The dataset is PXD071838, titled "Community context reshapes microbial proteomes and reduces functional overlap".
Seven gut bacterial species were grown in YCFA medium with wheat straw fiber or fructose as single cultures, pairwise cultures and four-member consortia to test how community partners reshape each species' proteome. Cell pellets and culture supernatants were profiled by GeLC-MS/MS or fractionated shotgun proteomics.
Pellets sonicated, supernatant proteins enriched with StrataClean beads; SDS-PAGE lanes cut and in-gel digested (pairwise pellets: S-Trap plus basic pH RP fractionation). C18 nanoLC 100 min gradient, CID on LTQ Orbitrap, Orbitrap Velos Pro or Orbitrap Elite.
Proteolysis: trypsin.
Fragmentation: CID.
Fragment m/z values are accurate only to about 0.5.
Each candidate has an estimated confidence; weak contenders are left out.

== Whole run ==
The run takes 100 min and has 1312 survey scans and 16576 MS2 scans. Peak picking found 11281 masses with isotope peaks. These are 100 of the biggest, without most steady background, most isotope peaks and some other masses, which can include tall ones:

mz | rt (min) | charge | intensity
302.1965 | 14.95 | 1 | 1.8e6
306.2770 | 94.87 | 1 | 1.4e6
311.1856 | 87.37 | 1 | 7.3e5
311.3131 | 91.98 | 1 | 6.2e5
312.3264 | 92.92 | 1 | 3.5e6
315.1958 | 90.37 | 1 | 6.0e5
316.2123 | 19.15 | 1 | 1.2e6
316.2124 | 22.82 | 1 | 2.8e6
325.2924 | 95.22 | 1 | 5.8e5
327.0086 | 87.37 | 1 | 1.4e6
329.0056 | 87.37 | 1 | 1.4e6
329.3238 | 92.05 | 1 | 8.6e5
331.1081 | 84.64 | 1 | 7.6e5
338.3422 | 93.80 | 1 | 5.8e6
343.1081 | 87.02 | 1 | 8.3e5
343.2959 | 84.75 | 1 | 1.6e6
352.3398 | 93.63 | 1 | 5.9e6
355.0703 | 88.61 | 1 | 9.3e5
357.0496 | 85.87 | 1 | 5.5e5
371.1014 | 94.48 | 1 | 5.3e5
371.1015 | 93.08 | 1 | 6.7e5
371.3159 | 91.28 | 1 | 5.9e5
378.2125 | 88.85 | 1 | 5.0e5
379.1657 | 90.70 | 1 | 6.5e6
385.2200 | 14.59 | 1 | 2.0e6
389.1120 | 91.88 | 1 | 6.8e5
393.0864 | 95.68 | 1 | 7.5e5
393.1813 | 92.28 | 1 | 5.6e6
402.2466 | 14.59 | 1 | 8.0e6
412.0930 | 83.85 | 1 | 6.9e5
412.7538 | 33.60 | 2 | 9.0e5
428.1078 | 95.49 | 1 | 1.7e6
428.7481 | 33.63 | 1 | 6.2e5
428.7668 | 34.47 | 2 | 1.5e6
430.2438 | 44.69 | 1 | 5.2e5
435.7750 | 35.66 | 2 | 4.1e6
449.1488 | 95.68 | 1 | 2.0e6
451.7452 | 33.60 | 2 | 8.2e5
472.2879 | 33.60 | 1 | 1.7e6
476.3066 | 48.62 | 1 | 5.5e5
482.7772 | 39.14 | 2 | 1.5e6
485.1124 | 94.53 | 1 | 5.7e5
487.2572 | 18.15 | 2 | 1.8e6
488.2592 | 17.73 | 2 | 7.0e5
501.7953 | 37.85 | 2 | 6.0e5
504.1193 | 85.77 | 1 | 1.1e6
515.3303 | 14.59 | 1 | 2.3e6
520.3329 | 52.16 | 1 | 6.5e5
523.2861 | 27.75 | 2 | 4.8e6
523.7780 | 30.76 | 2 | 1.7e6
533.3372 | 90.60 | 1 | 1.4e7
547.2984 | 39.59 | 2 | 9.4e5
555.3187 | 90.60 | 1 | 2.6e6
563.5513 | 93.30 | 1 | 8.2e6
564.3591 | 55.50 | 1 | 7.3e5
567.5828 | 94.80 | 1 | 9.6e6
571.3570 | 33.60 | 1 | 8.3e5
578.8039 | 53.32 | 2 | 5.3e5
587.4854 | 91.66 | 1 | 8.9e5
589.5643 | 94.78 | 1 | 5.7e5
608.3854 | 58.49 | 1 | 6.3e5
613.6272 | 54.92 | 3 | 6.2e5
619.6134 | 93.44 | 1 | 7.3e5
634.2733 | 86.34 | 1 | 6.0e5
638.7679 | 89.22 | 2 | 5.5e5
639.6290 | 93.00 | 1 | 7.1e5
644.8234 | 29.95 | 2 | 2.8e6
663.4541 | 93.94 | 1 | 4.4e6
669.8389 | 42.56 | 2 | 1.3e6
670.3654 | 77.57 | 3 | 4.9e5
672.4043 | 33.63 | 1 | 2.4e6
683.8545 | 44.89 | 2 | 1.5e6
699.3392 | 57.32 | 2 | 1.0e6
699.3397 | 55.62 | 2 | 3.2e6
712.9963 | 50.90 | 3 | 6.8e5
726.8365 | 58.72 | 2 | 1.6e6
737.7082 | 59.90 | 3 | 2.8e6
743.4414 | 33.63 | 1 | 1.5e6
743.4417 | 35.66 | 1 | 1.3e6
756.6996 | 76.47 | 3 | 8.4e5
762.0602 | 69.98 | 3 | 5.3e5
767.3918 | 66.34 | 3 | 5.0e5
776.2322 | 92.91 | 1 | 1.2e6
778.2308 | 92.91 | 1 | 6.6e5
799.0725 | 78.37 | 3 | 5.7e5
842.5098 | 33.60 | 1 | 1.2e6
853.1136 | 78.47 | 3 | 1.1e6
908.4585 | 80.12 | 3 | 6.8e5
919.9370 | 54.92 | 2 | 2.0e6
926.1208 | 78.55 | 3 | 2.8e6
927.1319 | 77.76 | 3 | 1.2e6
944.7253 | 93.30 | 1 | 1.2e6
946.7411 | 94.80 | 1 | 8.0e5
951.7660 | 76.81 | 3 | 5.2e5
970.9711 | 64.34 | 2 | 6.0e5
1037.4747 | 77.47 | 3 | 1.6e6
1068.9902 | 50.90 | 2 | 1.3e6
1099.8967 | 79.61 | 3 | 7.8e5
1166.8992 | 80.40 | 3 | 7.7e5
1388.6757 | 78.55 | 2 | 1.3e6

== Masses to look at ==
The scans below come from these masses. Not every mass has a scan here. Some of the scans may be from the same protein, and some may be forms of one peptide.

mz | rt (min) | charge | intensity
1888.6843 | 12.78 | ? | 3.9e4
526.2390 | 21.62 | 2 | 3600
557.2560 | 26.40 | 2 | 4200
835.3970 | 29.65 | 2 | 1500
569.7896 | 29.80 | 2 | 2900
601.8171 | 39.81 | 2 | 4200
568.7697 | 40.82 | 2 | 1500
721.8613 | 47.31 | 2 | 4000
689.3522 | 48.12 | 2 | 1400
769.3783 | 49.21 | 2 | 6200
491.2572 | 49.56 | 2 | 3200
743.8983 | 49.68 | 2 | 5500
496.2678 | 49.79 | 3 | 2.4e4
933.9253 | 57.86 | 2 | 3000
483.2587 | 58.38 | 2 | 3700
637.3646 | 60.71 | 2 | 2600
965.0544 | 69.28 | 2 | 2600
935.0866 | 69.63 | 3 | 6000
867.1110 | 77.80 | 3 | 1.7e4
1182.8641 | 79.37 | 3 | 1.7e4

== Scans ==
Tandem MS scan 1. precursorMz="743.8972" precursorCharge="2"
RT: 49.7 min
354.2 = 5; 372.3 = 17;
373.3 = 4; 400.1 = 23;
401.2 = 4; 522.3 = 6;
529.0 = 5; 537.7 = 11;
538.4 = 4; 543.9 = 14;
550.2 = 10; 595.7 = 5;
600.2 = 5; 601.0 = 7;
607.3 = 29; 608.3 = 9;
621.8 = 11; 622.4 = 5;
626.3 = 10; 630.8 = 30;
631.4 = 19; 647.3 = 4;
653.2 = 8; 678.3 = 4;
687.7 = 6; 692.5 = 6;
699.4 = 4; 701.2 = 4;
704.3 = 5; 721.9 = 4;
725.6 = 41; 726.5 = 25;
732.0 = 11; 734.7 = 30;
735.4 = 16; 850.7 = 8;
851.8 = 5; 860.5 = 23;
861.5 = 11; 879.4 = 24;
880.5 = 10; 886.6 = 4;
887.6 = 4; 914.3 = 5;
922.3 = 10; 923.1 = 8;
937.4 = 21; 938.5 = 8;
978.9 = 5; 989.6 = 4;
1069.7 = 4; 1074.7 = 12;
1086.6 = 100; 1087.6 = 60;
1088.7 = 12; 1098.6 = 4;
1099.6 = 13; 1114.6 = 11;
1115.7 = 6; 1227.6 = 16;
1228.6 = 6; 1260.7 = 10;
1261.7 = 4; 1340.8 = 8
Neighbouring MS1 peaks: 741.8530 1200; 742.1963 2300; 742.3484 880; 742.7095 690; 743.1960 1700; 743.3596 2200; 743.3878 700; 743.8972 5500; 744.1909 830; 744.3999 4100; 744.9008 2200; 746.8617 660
Fragment assignments: a5 (522.3); y10^2 (537.7); b5 (550.2); y12^2 (630.8); precursor-H2O^2 (734.7); y7 (735.4); y8 (850.7); y8 iso1 (851.8); y9 (937.4); y9 iso1 (938.5); y10 (1074.7); a11 (1086.6); b11 (1114.6); b11 iso1 (1115.7); b12 (1227.6); b12 iso1 (1228.6); y12 (1260.7); y12 iso1 (1261.7); b13 (1340.8)
Putative IDs: {"LIADHSDGTGFIIK": "99%"}
From: Uncharacterized protein (SAMN02745229_00381, A0A1M5SSX0, Butyrivibrio fibrisolvens)

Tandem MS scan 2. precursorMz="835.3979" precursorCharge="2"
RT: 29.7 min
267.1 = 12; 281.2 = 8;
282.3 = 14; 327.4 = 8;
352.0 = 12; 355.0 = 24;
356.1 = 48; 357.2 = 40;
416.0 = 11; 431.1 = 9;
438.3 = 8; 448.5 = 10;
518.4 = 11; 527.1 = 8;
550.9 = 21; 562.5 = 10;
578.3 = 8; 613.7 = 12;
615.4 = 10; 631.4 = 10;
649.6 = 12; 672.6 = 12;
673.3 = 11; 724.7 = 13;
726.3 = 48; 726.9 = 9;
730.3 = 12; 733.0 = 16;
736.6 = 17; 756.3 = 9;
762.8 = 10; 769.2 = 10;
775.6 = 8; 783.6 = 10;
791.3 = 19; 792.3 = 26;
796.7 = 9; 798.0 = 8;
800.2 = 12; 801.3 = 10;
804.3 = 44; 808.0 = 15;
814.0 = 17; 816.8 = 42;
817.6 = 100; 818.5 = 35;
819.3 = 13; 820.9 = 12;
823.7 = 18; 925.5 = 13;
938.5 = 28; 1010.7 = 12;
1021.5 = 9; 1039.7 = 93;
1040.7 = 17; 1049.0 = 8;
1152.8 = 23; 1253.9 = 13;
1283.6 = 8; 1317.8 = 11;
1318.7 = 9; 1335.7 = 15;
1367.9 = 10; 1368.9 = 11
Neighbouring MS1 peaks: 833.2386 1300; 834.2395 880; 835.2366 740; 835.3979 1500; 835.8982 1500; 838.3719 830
Fragment assignments: y4 (448.5); b5 (518.4); y5 (562.5); b6 (631.4); y6 (649.6); y7 (736.6); y8 (823.7); y9 (938.5); b10 (1021.5); y10 (1039.7); y10 iso1 (1040.7); y11 (1152.8); y12 (1253.9); b13-H2O (1317.8); b13-H2O iso1 (1318.7); b13 (1335.7); y13 (1367.9); y13 iso1 (1368.9)
Putative IDs: {"NSTNTLTDSSSNITSK": "99%"}
From: Methyl-accepting chemotaxis protein (SAMN02745229_03664, A0A1M6E503, Butyrivibrio fibrisolvens)

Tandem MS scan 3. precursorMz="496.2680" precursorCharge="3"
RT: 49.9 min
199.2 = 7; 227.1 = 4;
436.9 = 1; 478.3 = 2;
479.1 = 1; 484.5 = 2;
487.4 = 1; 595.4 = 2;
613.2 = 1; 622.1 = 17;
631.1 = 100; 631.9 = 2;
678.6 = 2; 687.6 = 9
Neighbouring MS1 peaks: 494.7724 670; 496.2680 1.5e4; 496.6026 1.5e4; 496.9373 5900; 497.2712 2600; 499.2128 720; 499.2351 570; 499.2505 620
Fragment assignments: a2 (199.2); b2 (227.1); b10^2 (484.5); y12-H2O^2 (622.1); y12^2 (631.1); y13^2 (687.6)
Putative IDs: {"LIADHSDGTGFIIK": "90%"}
From: Uncharacterized protein (SAMN02745229_00381, A0A1M5SSX0, Butyrivibrio fibrisolvens)

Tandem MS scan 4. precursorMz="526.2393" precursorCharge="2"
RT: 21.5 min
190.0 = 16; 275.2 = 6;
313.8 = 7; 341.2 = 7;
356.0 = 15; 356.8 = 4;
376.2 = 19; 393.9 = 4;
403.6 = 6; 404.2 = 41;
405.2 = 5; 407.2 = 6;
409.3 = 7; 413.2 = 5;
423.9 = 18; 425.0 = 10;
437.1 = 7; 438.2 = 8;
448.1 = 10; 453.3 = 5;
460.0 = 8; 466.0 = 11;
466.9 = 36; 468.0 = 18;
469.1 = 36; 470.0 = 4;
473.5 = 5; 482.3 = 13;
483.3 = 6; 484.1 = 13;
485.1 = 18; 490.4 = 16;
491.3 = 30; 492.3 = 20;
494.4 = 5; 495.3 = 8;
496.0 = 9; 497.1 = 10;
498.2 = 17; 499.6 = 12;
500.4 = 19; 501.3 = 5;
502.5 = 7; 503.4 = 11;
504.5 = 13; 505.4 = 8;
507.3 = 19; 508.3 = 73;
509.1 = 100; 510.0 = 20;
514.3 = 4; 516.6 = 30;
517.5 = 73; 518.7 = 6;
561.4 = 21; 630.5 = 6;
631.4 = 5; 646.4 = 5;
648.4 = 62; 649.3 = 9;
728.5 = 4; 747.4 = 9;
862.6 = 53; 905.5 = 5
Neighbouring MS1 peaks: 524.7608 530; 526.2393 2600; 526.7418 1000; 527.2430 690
Fragment assignments: y4 (376.2); y5 (491.3); precursor-H2O^2 (517.5); b6 (561.4); b8 (747.4); b10 (905.5)
Putative IDs: {"VDMGTGDASAK": "55%"}
From: Arginine biosynthesis bifunctional protein ArgJ (argJ, A0A943ISK4, Faecalibacterium prausnitzii), if the peptide is right

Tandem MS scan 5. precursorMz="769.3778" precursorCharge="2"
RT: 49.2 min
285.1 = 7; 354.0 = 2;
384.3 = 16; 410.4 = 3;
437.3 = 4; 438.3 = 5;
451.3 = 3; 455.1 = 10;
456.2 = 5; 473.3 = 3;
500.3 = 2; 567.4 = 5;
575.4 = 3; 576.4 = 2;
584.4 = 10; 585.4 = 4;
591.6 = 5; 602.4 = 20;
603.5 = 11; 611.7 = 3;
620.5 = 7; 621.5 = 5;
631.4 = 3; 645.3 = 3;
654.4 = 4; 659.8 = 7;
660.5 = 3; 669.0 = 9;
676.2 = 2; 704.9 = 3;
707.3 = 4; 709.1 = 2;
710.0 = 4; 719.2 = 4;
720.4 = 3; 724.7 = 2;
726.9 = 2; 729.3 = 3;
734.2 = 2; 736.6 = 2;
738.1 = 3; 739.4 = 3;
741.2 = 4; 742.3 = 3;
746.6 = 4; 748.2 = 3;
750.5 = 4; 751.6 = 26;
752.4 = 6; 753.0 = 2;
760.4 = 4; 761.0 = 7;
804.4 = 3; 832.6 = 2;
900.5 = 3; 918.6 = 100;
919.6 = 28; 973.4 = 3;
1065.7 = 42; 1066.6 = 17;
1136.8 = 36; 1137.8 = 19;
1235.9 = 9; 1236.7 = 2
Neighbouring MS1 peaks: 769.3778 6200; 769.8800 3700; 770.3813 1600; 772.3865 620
Fragment assignments: b4-H2O (384.3); y5 (591.6); b6-H2O (602.4); b6 (620.5); y12^2 (669.0); y8-H2O (900.5); y8 (918.6); y8 iso1 (919.6); y9 (1065.7); y9 iso1 (1066.6); y10 (1136.8); y10 iso1 (1137.8); y11 (1235.9)
Putative IDs: {"NSTVAFPTEDTLSR": "99%"}
From: Spermidine/putrescine transport system permease protein (SAMN02745229_00526, A0A1M5T9C5, Butyrivibrio fibrisolvens)

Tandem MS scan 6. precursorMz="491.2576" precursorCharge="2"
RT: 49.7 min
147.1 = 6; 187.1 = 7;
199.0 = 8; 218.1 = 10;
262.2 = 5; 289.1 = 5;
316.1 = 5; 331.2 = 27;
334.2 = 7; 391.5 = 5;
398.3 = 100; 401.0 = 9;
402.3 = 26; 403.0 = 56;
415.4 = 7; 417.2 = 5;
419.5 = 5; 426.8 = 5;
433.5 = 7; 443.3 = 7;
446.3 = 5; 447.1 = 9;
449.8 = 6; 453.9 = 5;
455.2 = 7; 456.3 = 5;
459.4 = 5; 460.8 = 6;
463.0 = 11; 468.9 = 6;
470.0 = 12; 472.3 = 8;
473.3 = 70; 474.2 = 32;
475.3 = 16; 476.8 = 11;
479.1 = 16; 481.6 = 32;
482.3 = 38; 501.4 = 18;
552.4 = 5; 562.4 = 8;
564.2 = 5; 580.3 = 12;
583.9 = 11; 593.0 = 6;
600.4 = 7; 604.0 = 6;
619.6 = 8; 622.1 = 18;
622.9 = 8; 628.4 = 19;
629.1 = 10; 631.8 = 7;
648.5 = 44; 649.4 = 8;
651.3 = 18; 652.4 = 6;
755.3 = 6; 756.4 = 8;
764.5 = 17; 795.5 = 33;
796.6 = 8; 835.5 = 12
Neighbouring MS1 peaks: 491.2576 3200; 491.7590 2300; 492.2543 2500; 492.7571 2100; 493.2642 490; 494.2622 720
Fragment assignments: y1 (147.1); b2 (187.1); y2 (218.1); y3 (331.2); b3 (334.2); y7^2 (398.3); y4 (402.3); precursor-H2O^2 (482.3); y5 (501.4); b5 (580.3); y6 (648.5); y6 iso1 (649.4); b6 (651.3); b6 iso1 (652.4); b7 (764.5); y7 (795.5); y7 iso1 (796.6); b8 (835.5)
Putative IDs: {"DAFM[+15.9949]VALAK": "99%"}
From: Spermidine/putrescine transport system permease protein (SAMN02745229_00526, A0A1M5T9C5, Butyrivibrio fibrisolvens)

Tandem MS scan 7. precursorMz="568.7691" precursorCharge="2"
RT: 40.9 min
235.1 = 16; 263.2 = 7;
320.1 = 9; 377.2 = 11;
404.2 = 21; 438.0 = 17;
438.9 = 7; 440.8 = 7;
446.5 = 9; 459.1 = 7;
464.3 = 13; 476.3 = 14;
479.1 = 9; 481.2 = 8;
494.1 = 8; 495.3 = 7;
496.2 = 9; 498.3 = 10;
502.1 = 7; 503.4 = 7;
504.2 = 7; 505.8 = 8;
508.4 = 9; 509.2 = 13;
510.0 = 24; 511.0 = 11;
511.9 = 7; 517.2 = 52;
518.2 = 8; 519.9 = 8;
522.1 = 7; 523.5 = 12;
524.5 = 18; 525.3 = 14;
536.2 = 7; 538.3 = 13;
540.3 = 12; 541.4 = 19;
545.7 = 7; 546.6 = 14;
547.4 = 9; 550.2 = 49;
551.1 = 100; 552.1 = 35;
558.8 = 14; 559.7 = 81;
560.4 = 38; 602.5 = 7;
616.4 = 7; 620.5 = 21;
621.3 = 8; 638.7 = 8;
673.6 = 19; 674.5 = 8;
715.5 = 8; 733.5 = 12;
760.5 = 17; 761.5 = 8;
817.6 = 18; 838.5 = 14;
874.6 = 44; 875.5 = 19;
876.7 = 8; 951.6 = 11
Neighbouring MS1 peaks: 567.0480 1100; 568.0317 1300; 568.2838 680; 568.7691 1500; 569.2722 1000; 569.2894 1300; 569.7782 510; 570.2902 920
Fragment assignments: b2 (263.2); b4 (377.2); y3 (404.2); y9^2 (438.0); b5 (464.3); b6-H2O (503.4); y4 (517.2); y4 iso1 (518.2); precursor-H2O^2 (559.7); b7-H2O (602.5); y5 (616.4); b7 (620.5); b7 iso1 (621.3); y6 (673.6); y6 iso1 (674.5); b8-H2O (715.5); b8 (733.5); y7 (760.5); y7 iso1 (761.5); y8 (817.6); y9 (874.6); y9 iso1 (875.5)
Putative IDs: {"DFGGSGVINDR": "99%"}
From: 1,4-alpha-glucan branching enzyme (SAMN02745229_00033, A0A1M5PM82, Butyrivibrio fibrisolvens)

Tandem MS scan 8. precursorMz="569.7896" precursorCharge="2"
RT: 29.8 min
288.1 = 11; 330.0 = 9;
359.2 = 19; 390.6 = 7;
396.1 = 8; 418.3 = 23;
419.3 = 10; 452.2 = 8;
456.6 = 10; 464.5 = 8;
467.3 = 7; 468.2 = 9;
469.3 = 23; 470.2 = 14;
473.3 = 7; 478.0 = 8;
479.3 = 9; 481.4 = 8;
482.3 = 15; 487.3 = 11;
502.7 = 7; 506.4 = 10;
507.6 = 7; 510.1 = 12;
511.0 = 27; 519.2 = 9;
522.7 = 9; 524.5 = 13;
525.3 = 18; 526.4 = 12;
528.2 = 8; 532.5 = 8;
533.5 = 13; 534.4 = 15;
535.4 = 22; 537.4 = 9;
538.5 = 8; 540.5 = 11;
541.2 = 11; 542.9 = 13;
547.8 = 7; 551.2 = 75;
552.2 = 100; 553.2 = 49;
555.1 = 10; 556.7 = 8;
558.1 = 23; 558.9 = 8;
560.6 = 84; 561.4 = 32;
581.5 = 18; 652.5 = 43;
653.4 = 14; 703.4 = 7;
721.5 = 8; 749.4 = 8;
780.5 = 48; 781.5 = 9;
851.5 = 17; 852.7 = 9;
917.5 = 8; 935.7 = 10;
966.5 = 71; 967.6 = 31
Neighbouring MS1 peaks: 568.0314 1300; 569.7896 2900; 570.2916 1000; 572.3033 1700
Fragment assignments: b3 (288.1); b4 (359.2); y4 (418.3); b5-H2O (469.3); b5 (487.3); precursor-H2O^2 (560.6); y5 (581.5); y6 (652.5); y6 iso1 (653.4); b7-H2O (703.4); b7 (721.5); y7 (780.5); y7 iso1 (781.5); y8 (851.5); y8 iso1 (852.7); b9-H2O (917.5); y9 (966.5); y9 iso1 (967.6)
Putative IDs: {"TADAQAYTIGK": "99%"}
From: ATP-dependent zinc metalloprotease FtsH (ftsH, A0A1M5ZZW6, Butyrivibrio fibrisolvens)

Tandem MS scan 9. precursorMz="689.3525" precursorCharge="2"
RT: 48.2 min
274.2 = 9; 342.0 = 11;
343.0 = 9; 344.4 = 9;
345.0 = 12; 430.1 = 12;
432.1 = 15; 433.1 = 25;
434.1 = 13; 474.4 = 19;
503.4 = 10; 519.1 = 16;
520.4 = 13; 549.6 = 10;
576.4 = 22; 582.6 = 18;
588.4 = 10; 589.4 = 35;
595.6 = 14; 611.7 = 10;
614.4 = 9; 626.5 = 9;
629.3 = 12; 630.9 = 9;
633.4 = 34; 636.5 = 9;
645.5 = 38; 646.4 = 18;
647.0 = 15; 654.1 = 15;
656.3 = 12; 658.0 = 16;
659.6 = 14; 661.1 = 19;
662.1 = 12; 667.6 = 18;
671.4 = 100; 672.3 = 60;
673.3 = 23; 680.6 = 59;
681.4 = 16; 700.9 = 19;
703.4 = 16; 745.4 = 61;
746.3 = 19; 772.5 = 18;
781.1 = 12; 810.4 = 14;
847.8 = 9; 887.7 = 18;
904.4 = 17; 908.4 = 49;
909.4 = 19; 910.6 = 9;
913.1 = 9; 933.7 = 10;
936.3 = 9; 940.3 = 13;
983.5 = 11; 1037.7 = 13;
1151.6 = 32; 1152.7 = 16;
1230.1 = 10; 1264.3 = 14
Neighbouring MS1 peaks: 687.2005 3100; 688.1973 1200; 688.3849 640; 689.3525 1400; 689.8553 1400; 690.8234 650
Fragment assignments: y2 (274.2); y4 (474.4); y10^2 (576.4); y5 (589.4); b5 (633.4); y6-NH3 (671.4); precursor-H2O^2 (680.6); y7 (745.4); y7 iso1 (746.3); b7-NH3 (772.5); b8 (904.4); y8 (908.4); y8 iso1 (909.4); y9 (1037.7); y10 (1151.6); y10 iso1 (1152.7)
Putative IDs: {"LLNEYGVDAEVR": "99%"}
From: ATP-dependent zinc metalloprotease FtsH (ftsH, A0A1M5ZZW6, Butyrivibrio fibrisolvens)

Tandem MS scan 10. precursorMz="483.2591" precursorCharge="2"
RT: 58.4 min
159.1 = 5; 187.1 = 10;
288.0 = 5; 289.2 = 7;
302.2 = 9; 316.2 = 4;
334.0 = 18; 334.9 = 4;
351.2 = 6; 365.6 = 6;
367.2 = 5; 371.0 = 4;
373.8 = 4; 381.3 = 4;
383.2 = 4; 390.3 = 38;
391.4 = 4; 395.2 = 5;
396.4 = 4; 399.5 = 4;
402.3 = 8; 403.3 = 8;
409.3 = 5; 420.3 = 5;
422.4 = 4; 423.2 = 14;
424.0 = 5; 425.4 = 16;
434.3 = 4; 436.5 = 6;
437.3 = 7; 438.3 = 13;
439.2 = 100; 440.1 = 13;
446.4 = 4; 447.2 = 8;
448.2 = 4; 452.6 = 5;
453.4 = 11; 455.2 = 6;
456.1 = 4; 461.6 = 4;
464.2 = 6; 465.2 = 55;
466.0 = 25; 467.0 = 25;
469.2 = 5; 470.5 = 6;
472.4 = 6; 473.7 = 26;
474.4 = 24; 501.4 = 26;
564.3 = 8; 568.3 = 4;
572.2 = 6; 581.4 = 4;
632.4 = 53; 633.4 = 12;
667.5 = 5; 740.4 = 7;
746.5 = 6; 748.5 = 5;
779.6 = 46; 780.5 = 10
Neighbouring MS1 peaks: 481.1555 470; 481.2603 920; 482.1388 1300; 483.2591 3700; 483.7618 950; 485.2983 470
Relative to scan 6, the neutral mass is about 16.00 Da lighter. Recurring here: scan 6's b2, y4 and y5. Moved by the same mass, divided by the ion's charge: scan 6's b5 to 564.3, b7 to 748.5, y6 to 632.4, y7 to 779.6, y7^2 to 390.3.
Fragment assignments: a2 (159.1); b2 (187.1); b3-H2O (316.2); y7^2 (390.3); y4 (402.3); b4-H2O (447.2); b4 (465.2); precursor-H2O^2 (474.4); y5 (501.4); b5 (564.3); y6 (632.4); y6 iso1 (633.4); b7 (748.5); y7 (779.6); y7 iso1 (780.5)
Putative IDs: {"DAFMVALAK": "99%"}
From: Spermidine/putrescine transport system permease protein (SAMN02745229_00526, A0A1M5T9C5, Butyrivibrio fibrisolvens)

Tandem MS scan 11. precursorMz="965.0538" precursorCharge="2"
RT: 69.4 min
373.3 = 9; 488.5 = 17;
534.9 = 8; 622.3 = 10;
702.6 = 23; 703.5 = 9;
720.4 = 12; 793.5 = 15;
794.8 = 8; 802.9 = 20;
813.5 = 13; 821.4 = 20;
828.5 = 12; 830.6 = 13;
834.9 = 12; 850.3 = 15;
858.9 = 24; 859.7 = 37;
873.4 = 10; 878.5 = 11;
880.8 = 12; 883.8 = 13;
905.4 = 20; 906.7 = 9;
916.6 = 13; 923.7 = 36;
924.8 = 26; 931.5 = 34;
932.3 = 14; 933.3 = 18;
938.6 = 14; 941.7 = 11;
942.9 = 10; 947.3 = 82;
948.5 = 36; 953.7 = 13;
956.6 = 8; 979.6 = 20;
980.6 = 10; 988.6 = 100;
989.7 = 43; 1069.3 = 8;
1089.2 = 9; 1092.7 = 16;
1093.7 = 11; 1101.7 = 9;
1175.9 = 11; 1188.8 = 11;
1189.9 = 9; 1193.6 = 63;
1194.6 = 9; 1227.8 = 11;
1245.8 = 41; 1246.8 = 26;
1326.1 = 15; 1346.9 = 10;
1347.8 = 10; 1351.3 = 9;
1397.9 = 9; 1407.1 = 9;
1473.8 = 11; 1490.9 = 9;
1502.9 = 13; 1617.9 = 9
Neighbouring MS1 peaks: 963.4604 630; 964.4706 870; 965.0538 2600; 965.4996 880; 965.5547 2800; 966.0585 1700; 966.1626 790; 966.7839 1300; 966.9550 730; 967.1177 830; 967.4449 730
Fragment assignments: y3 (373.3); y4 (488.5); y6 (702.6); y6 iso1 (703.5); y16^2 (802.9); y7-NH3 (813.5); b9 (828.5); y7 (830.6); b10-H2O (923.7); b10-H2O iso1 (924.8); y8 (931.5); b10 (941.7); y9 (988.6); y9 iso1 (989.7); y10 (1101.7); y11 (1188.8); y11 iso1 (1189.9); b13 (1227.8); y12 (1245.8); y12 iso1 (1246.8); y13 (1346.9); y13 iso1 (1347.8); y15-NH3 (1473.8); y15 (1490.9)
Putative IDs: {"IVLLGSTGSIGTQTLDVVR": "99%"}
From: 1-deoxy-D-xylulose 5-phosphate reductoisomerase (dxr, A0A1M6CBT1, Butyrivibrio fibrisolvens)

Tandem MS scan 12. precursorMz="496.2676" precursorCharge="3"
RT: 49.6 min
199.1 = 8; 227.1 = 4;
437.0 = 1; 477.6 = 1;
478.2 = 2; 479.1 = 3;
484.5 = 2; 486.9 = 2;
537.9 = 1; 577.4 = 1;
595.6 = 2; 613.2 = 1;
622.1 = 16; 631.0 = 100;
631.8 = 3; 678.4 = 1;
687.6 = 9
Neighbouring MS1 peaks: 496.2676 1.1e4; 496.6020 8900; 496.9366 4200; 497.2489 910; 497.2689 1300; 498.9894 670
The same precursor as scan 3 and at about the same time. The peaks in common include scan 3's b2, b10^2, y12^2 and y13^2.
Fragment assignments: a2 (199.1); b2 (227.1); b10^2 (484.5); y12-H2O^2 (622.1); y12^2 (631.0); y13^2 (687.6)
Putative IDs: {"LIADHSDGTGFIIK": "99%"}
From: Uncharacterized protein (SAMN02745229_00381, A0A1M5SSX0, Butyrivibrio fibrisolvens)

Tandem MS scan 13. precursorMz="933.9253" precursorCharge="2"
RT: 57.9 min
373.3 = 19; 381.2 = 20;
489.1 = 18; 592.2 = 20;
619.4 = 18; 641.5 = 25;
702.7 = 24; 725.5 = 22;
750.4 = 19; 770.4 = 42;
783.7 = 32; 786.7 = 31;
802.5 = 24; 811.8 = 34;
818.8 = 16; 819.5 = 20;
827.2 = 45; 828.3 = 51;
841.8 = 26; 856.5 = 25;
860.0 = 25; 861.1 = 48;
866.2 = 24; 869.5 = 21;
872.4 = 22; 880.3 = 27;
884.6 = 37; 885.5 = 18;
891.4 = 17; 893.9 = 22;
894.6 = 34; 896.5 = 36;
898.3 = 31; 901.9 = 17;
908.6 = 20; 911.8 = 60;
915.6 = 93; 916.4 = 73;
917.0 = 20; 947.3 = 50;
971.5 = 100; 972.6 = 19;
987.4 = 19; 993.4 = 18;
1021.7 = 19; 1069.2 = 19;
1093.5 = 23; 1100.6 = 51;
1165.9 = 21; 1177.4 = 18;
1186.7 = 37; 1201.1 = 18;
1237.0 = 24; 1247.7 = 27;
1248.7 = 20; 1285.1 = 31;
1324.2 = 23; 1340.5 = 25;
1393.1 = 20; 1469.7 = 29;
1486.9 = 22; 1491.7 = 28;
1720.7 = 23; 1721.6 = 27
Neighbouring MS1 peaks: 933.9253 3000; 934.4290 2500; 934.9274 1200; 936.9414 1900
Fragment assignments: y3 (381.2); y5 (641.5); y6 (770.4); y13^2 (828.3); y7 or y14^2 (884.6); b7 (896.5); y8 (971.5); y8 iso1 (972.6); y9 (1100.6); y10 (1247.7); y10 iso1 (1248.7); b12-NH3 (1469.7); y12 (1491.7); b14 (1720.7); b14 iso1 (1721.6)
Putative IDs: {"VIYDEFESNEIM[+15.9949]YAK": "99%"}
From: Spermidine/putrescine transport system permease protein (SAMN02745229_00526, A0A1M5T9C5, Butyrivibrio fibrisolvens)

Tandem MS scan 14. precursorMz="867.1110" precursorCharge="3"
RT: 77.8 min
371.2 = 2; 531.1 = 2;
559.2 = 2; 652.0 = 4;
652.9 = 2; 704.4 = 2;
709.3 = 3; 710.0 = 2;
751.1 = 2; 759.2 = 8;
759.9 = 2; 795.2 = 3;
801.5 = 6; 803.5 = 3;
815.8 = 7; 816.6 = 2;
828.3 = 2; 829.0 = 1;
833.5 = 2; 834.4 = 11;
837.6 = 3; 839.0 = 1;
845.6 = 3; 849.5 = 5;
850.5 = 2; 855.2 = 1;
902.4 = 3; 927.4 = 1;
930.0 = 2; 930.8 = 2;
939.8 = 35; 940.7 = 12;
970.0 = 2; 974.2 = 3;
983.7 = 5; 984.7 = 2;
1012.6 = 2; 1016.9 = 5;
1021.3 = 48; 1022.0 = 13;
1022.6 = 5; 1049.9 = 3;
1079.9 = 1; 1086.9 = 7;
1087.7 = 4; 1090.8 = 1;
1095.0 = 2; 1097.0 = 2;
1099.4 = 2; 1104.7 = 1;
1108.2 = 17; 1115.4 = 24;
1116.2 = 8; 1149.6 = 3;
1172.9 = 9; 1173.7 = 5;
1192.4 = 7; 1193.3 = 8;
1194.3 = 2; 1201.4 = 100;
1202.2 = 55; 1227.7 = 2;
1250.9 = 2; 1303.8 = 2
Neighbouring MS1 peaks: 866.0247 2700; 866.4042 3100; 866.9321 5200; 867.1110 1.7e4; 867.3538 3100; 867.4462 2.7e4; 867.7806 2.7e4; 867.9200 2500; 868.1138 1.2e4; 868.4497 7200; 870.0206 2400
Fragment assignments: b6 (559.2); y11^2 (652.0); y12^2 (709.3); y13^2 (759.2); y22^3 (834.4); y7 (849.5); y7 iso1 (850.5); y16^2 (939.8); y17^2 (1021.3); y18^2 (1086.9); y19^2 (1115.4); y20^2 (1172.9); y21^2 (1201.4); y22^2 (1250.9)
Putative IDs: {"VVGDGMYFTIVDVVVRPEYQGQK": "99%"}
From: Acetyltransferase (GNAT) domain-containing protein (SAMN02745229_02390, A0A1M5ZLM1, Butyrivibrio fibrisolvens)

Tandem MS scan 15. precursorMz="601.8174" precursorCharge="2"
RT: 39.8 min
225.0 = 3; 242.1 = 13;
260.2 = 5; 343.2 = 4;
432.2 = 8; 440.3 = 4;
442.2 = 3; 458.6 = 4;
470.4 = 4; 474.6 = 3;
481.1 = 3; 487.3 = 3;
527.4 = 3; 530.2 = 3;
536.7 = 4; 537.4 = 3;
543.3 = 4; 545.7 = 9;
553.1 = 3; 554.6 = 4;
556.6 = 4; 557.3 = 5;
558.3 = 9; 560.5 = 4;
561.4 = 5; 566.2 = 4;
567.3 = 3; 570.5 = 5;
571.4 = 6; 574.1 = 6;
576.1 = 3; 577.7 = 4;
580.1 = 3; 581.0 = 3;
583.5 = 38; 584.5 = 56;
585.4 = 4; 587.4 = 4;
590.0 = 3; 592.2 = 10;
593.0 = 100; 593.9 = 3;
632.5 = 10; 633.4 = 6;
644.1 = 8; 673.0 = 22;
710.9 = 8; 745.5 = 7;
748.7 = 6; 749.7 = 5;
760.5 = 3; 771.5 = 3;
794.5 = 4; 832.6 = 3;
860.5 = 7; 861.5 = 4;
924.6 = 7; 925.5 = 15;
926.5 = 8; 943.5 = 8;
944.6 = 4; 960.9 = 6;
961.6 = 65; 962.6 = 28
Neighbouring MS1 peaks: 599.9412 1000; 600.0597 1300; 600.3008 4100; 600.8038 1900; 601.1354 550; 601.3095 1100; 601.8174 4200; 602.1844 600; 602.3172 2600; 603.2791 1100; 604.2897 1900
Fragment assignments: b2 (242.1); y2 (260.2); b3 (343.2); y4 (432.2); b4-H2O (440.3); y10^2 (545.7); y5 (561.4); b5 (571.4); precursor-H2O^2 (593.0); y6 (632.5); y7 (745.5); b7 (771.5); y8 (860.5); y8 iso1 (861.5); b9-H2O (925.5); b9 (943.5); y9 (961.6); y9 iso1 (962.6)
Putative IDs: {"LQTDLAEGDIK": "99%"}
From: ATP-dependent zinc metalloprotease FtsH (ftsH, A0A1M5ZZW6, Butyrivibrio fibrisolvens)

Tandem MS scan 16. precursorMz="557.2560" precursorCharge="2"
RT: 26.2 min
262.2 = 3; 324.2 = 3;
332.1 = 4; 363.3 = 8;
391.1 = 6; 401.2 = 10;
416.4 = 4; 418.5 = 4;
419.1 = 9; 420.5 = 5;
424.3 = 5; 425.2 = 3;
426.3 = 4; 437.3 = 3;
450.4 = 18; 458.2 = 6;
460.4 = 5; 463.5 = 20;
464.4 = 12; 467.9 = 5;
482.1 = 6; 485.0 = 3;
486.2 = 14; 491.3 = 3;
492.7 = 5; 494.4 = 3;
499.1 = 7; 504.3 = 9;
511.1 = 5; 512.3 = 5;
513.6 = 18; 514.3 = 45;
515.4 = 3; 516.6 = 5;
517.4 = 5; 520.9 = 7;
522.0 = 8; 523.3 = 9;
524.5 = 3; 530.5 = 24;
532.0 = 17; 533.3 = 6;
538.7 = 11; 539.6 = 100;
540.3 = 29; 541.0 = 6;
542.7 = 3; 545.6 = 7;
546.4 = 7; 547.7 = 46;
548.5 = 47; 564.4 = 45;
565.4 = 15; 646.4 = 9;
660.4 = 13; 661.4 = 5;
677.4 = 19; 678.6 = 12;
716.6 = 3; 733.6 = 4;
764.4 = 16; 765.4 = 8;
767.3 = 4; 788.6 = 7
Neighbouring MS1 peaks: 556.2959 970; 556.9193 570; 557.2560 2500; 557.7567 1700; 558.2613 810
Fragment assignments: y2 (262.2); b3-H2O (332.1); y3 (363.3); b4-H2O (419.1); b4 (437.3); y4 (450.4); y5-H2O (546.4); precursor-H2O^2 (548.5); y5 (564.4); y5 iso1 (565.4); b6-H2O (646.4); y6-NH3 (660.4); y6-NH3 iso1 (661.4); y6 (677.4); y7 (764.4); y7 iso1 (765.4)
Putative IDs: {"EGYSINSTDK": "99%"}
From: Spermidine/putrescine transport system permease protein (SAMN02745229_00526, A0A1M5T9C5, Butyrivibrio fibrisolvens)

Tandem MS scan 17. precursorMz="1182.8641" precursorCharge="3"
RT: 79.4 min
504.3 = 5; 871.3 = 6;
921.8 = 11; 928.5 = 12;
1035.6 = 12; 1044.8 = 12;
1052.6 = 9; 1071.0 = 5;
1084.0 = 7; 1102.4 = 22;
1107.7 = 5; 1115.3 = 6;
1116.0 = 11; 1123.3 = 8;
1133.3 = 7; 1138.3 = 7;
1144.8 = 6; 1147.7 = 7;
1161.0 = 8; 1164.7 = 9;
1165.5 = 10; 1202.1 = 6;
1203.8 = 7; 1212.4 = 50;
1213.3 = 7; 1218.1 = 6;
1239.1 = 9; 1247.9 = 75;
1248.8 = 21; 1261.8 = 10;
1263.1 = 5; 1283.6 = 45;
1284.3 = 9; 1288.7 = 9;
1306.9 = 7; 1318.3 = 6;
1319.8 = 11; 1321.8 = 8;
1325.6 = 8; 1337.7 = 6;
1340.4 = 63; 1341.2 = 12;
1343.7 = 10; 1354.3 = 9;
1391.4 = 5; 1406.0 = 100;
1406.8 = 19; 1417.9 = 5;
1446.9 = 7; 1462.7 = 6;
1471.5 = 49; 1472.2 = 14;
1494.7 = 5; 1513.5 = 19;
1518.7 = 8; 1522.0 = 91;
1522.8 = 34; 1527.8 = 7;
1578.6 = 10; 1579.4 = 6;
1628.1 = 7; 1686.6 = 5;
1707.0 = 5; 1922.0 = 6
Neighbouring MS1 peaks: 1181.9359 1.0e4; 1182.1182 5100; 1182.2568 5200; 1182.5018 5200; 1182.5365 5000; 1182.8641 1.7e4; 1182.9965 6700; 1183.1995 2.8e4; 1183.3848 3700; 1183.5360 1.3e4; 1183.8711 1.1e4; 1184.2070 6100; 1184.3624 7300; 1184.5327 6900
Fragment assignments: b5 (504.3); y15^2 (921.8); y7 (928.5); b10-NH3 (1035.6); b10 (1052.6); y18^2 (1102.4); y20-H2O^2 (1203.8); y20^2 (1212.4); y21-H2O^2 (1239.1); y21^2 (1247.9); y22^2 (1283.6); y10 (1319.8); b13-H2O (1325.6); y23^2 (1340.4); b13 (1343.7); y24^2 (1406.0); y25-H2O^2 (1462.7); y25^2 (1471.5); y26-H2O^2 (1513.5); y26^2 (1522.0); y27^2 (1578.6)
Putative IDs: {"GFDAITMMNAAGYDFVTLGN[+0.9840]HEFDYGYEQLR": "85%"}
From: 5'-nucleotidase (SAMN02745229_03951, A0A1M6FPE3, Butyrivibrio fibrisolvens)

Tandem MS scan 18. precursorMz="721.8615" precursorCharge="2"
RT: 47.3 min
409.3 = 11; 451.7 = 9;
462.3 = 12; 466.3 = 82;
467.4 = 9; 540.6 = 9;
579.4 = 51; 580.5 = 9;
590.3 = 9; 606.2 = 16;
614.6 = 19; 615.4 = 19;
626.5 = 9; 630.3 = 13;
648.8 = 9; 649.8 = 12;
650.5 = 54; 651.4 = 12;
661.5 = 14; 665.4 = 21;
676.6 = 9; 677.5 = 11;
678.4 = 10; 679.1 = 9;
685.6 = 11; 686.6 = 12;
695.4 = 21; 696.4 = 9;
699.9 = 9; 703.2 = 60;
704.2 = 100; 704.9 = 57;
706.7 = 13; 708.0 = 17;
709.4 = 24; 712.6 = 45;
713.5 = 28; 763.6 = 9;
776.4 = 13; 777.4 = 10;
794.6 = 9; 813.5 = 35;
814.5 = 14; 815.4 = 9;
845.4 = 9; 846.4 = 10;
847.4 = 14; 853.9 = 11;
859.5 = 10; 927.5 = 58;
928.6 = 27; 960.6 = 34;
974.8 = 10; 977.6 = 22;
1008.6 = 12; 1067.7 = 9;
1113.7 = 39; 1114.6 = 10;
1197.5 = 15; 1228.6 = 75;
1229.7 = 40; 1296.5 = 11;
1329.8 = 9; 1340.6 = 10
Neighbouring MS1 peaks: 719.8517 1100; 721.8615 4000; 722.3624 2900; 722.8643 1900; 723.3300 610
Fragment assignments: y3 (409.3); y4 (466.3); y4 iso1 (467.4); y5 (579.4); y5 iso1 (580.5); b6 (630.3); y6 (650.5); y6 iso1 (651.4); y12^2 (665.4); precursor-H2O^2 (712.6); b7-NH3 (776.4); y7 (813.5); y7 iso1 (814.5); b8-H2O (846.4); b8-NH3 (847.4); y8 (927.5); y8 iso1 (928.6); b9 (977.6); y10 (1113.7); y10 iso1 (1114.6); b11 (1197.5); y11 (1228.6); y11 iso1 (1229.7); y12 (1329.8)
Putative IDs: {"LTDGENYAIGYVK": "99%"}
From: M18 family aminopeptidase (SAMN02745229_02352, A0A1M5ZKM1, Butyrivibrio fibrisolvens)

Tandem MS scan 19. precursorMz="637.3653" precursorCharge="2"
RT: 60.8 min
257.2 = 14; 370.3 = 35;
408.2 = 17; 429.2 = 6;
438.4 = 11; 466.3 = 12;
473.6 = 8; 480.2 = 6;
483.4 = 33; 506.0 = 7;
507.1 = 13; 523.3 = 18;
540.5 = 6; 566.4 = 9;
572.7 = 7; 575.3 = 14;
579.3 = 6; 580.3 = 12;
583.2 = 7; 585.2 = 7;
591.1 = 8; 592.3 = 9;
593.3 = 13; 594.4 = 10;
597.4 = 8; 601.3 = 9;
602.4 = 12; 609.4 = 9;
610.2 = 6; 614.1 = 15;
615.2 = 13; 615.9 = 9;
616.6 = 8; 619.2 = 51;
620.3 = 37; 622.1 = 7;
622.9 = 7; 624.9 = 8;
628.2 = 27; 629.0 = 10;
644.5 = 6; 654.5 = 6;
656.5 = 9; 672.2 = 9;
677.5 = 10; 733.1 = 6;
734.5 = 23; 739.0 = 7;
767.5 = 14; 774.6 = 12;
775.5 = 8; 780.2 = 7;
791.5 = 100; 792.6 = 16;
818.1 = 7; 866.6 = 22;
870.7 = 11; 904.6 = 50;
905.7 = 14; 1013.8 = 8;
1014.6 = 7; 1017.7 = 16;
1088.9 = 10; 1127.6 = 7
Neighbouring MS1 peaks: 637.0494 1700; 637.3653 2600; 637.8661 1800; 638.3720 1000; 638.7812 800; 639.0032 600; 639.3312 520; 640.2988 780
Fragment assignments: b3 (257.2); b4 (370.3); y3 (408.2); b5-NH3 (466.3); b5 (483.4); b6-NH3 (523.3); b6 (540.5); b7-H2O (579.3); b7-NH3 or y12^2 (580.3); b7 (597.4); y5-H2O (602.4); b8 (654.5); y6 (677.5); y7 (734.5); b9 (767.5); y8 (791.5); y8 iso1 (792.6); b10 (866.6); y9 (904.6); y9 iso1 (905.7); y10 (1017.7); b12 (1127.6)
Putative IDs: {"NAALLGGGLVFNK": "99%"}
From: M18 family aminopeptidase (SAMN02745229_02352, A0A1M5ZKM1, Butyrivibrio fibrisolvens)

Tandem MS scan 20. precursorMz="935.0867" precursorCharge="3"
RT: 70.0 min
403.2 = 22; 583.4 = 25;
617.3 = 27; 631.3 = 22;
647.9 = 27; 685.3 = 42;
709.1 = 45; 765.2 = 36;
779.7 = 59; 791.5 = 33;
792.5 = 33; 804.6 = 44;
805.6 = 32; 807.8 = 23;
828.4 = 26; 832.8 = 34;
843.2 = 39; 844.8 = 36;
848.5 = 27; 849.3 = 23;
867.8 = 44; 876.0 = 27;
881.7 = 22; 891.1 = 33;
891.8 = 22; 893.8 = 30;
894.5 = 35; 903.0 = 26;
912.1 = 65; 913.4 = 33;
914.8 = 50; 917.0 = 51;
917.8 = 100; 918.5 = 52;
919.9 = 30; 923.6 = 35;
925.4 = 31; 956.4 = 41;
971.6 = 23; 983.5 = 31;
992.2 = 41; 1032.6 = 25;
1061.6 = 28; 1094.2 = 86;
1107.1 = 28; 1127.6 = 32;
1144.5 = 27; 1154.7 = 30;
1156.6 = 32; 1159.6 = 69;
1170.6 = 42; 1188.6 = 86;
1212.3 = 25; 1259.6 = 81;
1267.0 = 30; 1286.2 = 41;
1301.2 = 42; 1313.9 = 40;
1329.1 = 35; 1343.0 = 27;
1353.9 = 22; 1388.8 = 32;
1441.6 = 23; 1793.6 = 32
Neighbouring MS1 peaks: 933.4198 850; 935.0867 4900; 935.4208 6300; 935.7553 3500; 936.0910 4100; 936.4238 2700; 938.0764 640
Fragment assignments: nothing assigned
Putative IDs: no peptide assigned

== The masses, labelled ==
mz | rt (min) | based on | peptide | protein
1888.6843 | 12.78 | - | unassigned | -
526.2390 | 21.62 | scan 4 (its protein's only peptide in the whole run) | VDMGTGDASAK (uncertain) | argJ, if the peptide is right (rests on one peptide)
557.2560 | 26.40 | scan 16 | EGYSINSTDK | Spermidine/putrescine transport system permease protein (A0A1M5T9C5)
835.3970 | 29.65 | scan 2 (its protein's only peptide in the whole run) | NSTNTLTDSSSNITSK | Methyl-accepting chemotaxis protein (A0A1M6E503) (rests on one peptide)
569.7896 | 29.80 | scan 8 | TADAQAYTIGK | ftsH
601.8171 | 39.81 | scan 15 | LQTDLAEGDIK | ftsH
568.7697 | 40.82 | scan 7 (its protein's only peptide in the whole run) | DFGGSGVINDR | 1,4-alpha-glucan branching enzyme (A0A1M5PM82) (rests on one peptide)
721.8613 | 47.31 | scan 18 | LTDGENYAIGYVK | M18 family aminopeptidase (A0A1M5ZKM1)
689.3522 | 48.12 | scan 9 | LLNEYGVDAEVR | ftsH
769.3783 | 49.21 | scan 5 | NSTVAFPTEDTLSR | Spermidine/putrescine transport system permease protein (A0A1M5T9C5)
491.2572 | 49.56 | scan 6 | DAFM[+15.9949]VALAK | Spermidine/putrescine transport system permease protein (A0A1M5T9C5)
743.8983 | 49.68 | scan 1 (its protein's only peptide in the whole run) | LIADHSDGTGFIIK | Uncharacterized protein (A0A1M5SSX0) (rests on one peptide)
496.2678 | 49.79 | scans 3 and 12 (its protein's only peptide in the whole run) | LIADHSDGTGFIIK | Uncharacterized protein (A0A1M5SSX0) (rests on one peptide)
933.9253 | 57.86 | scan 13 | VIYDEFESNEIM[+15.9949]YAK | Spermidine/putrescine transport system permease protein (A0A1M5T9C5)
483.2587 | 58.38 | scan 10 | DAFMVALAK | Spermidine/putrescine transport system permease protein (A0A1M5T9C5)
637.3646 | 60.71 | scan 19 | NAALLGGGLVFNK | M18 family aminopeptidase (A0A1M5ZKM1)
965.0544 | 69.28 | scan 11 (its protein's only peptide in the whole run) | IVLLGSTGSIGTQTLDVVR | dxr (rests on one peptide)
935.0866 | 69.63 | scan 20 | unassigned | -
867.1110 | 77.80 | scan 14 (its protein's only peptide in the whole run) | VVGDGMYFTIVDVVVRPEYQGQK | Acetyltransferase (GNAT) domain-containing protein (A0A1M5ZLM1) (rests on one peptide)
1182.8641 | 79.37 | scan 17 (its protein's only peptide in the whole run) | GFDAITMMNAAGYDFVTLGN[+0.9840]HEFDYGYEQLR | 5'-nucleotidase (A0A1M6FPE3) (rests on one peptide)

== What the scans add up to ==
- Scans 5, 6, 10, 13 and 16: 4 peptides of Spermidine/putrescine transport system permease protein (SAMN02745229_00526, A0A1M5T9C5, Butyrivibrio fibrisolvens). These scans cover residues 329-343, 447-465 and 587-600 of its 626 residues.
- Scans 8, 9 and 15: 3 peptides of ATP-dependent zinc metalloprotease FtsH (ftsH, A0A1M5ZZW6, Butyrivibrio fibrisolvens). These scans cover residues 34-55 and 95-106 of its 627 residues.
- Scans 18 and 19: 2 peptides of M18 family aminopeptidase (SAMN02745229_02352, A0A1M5ZKM1, Butyrivibrio fibrisolvens). These scans cover residues 218-230 and 386-398 of its 497 residues.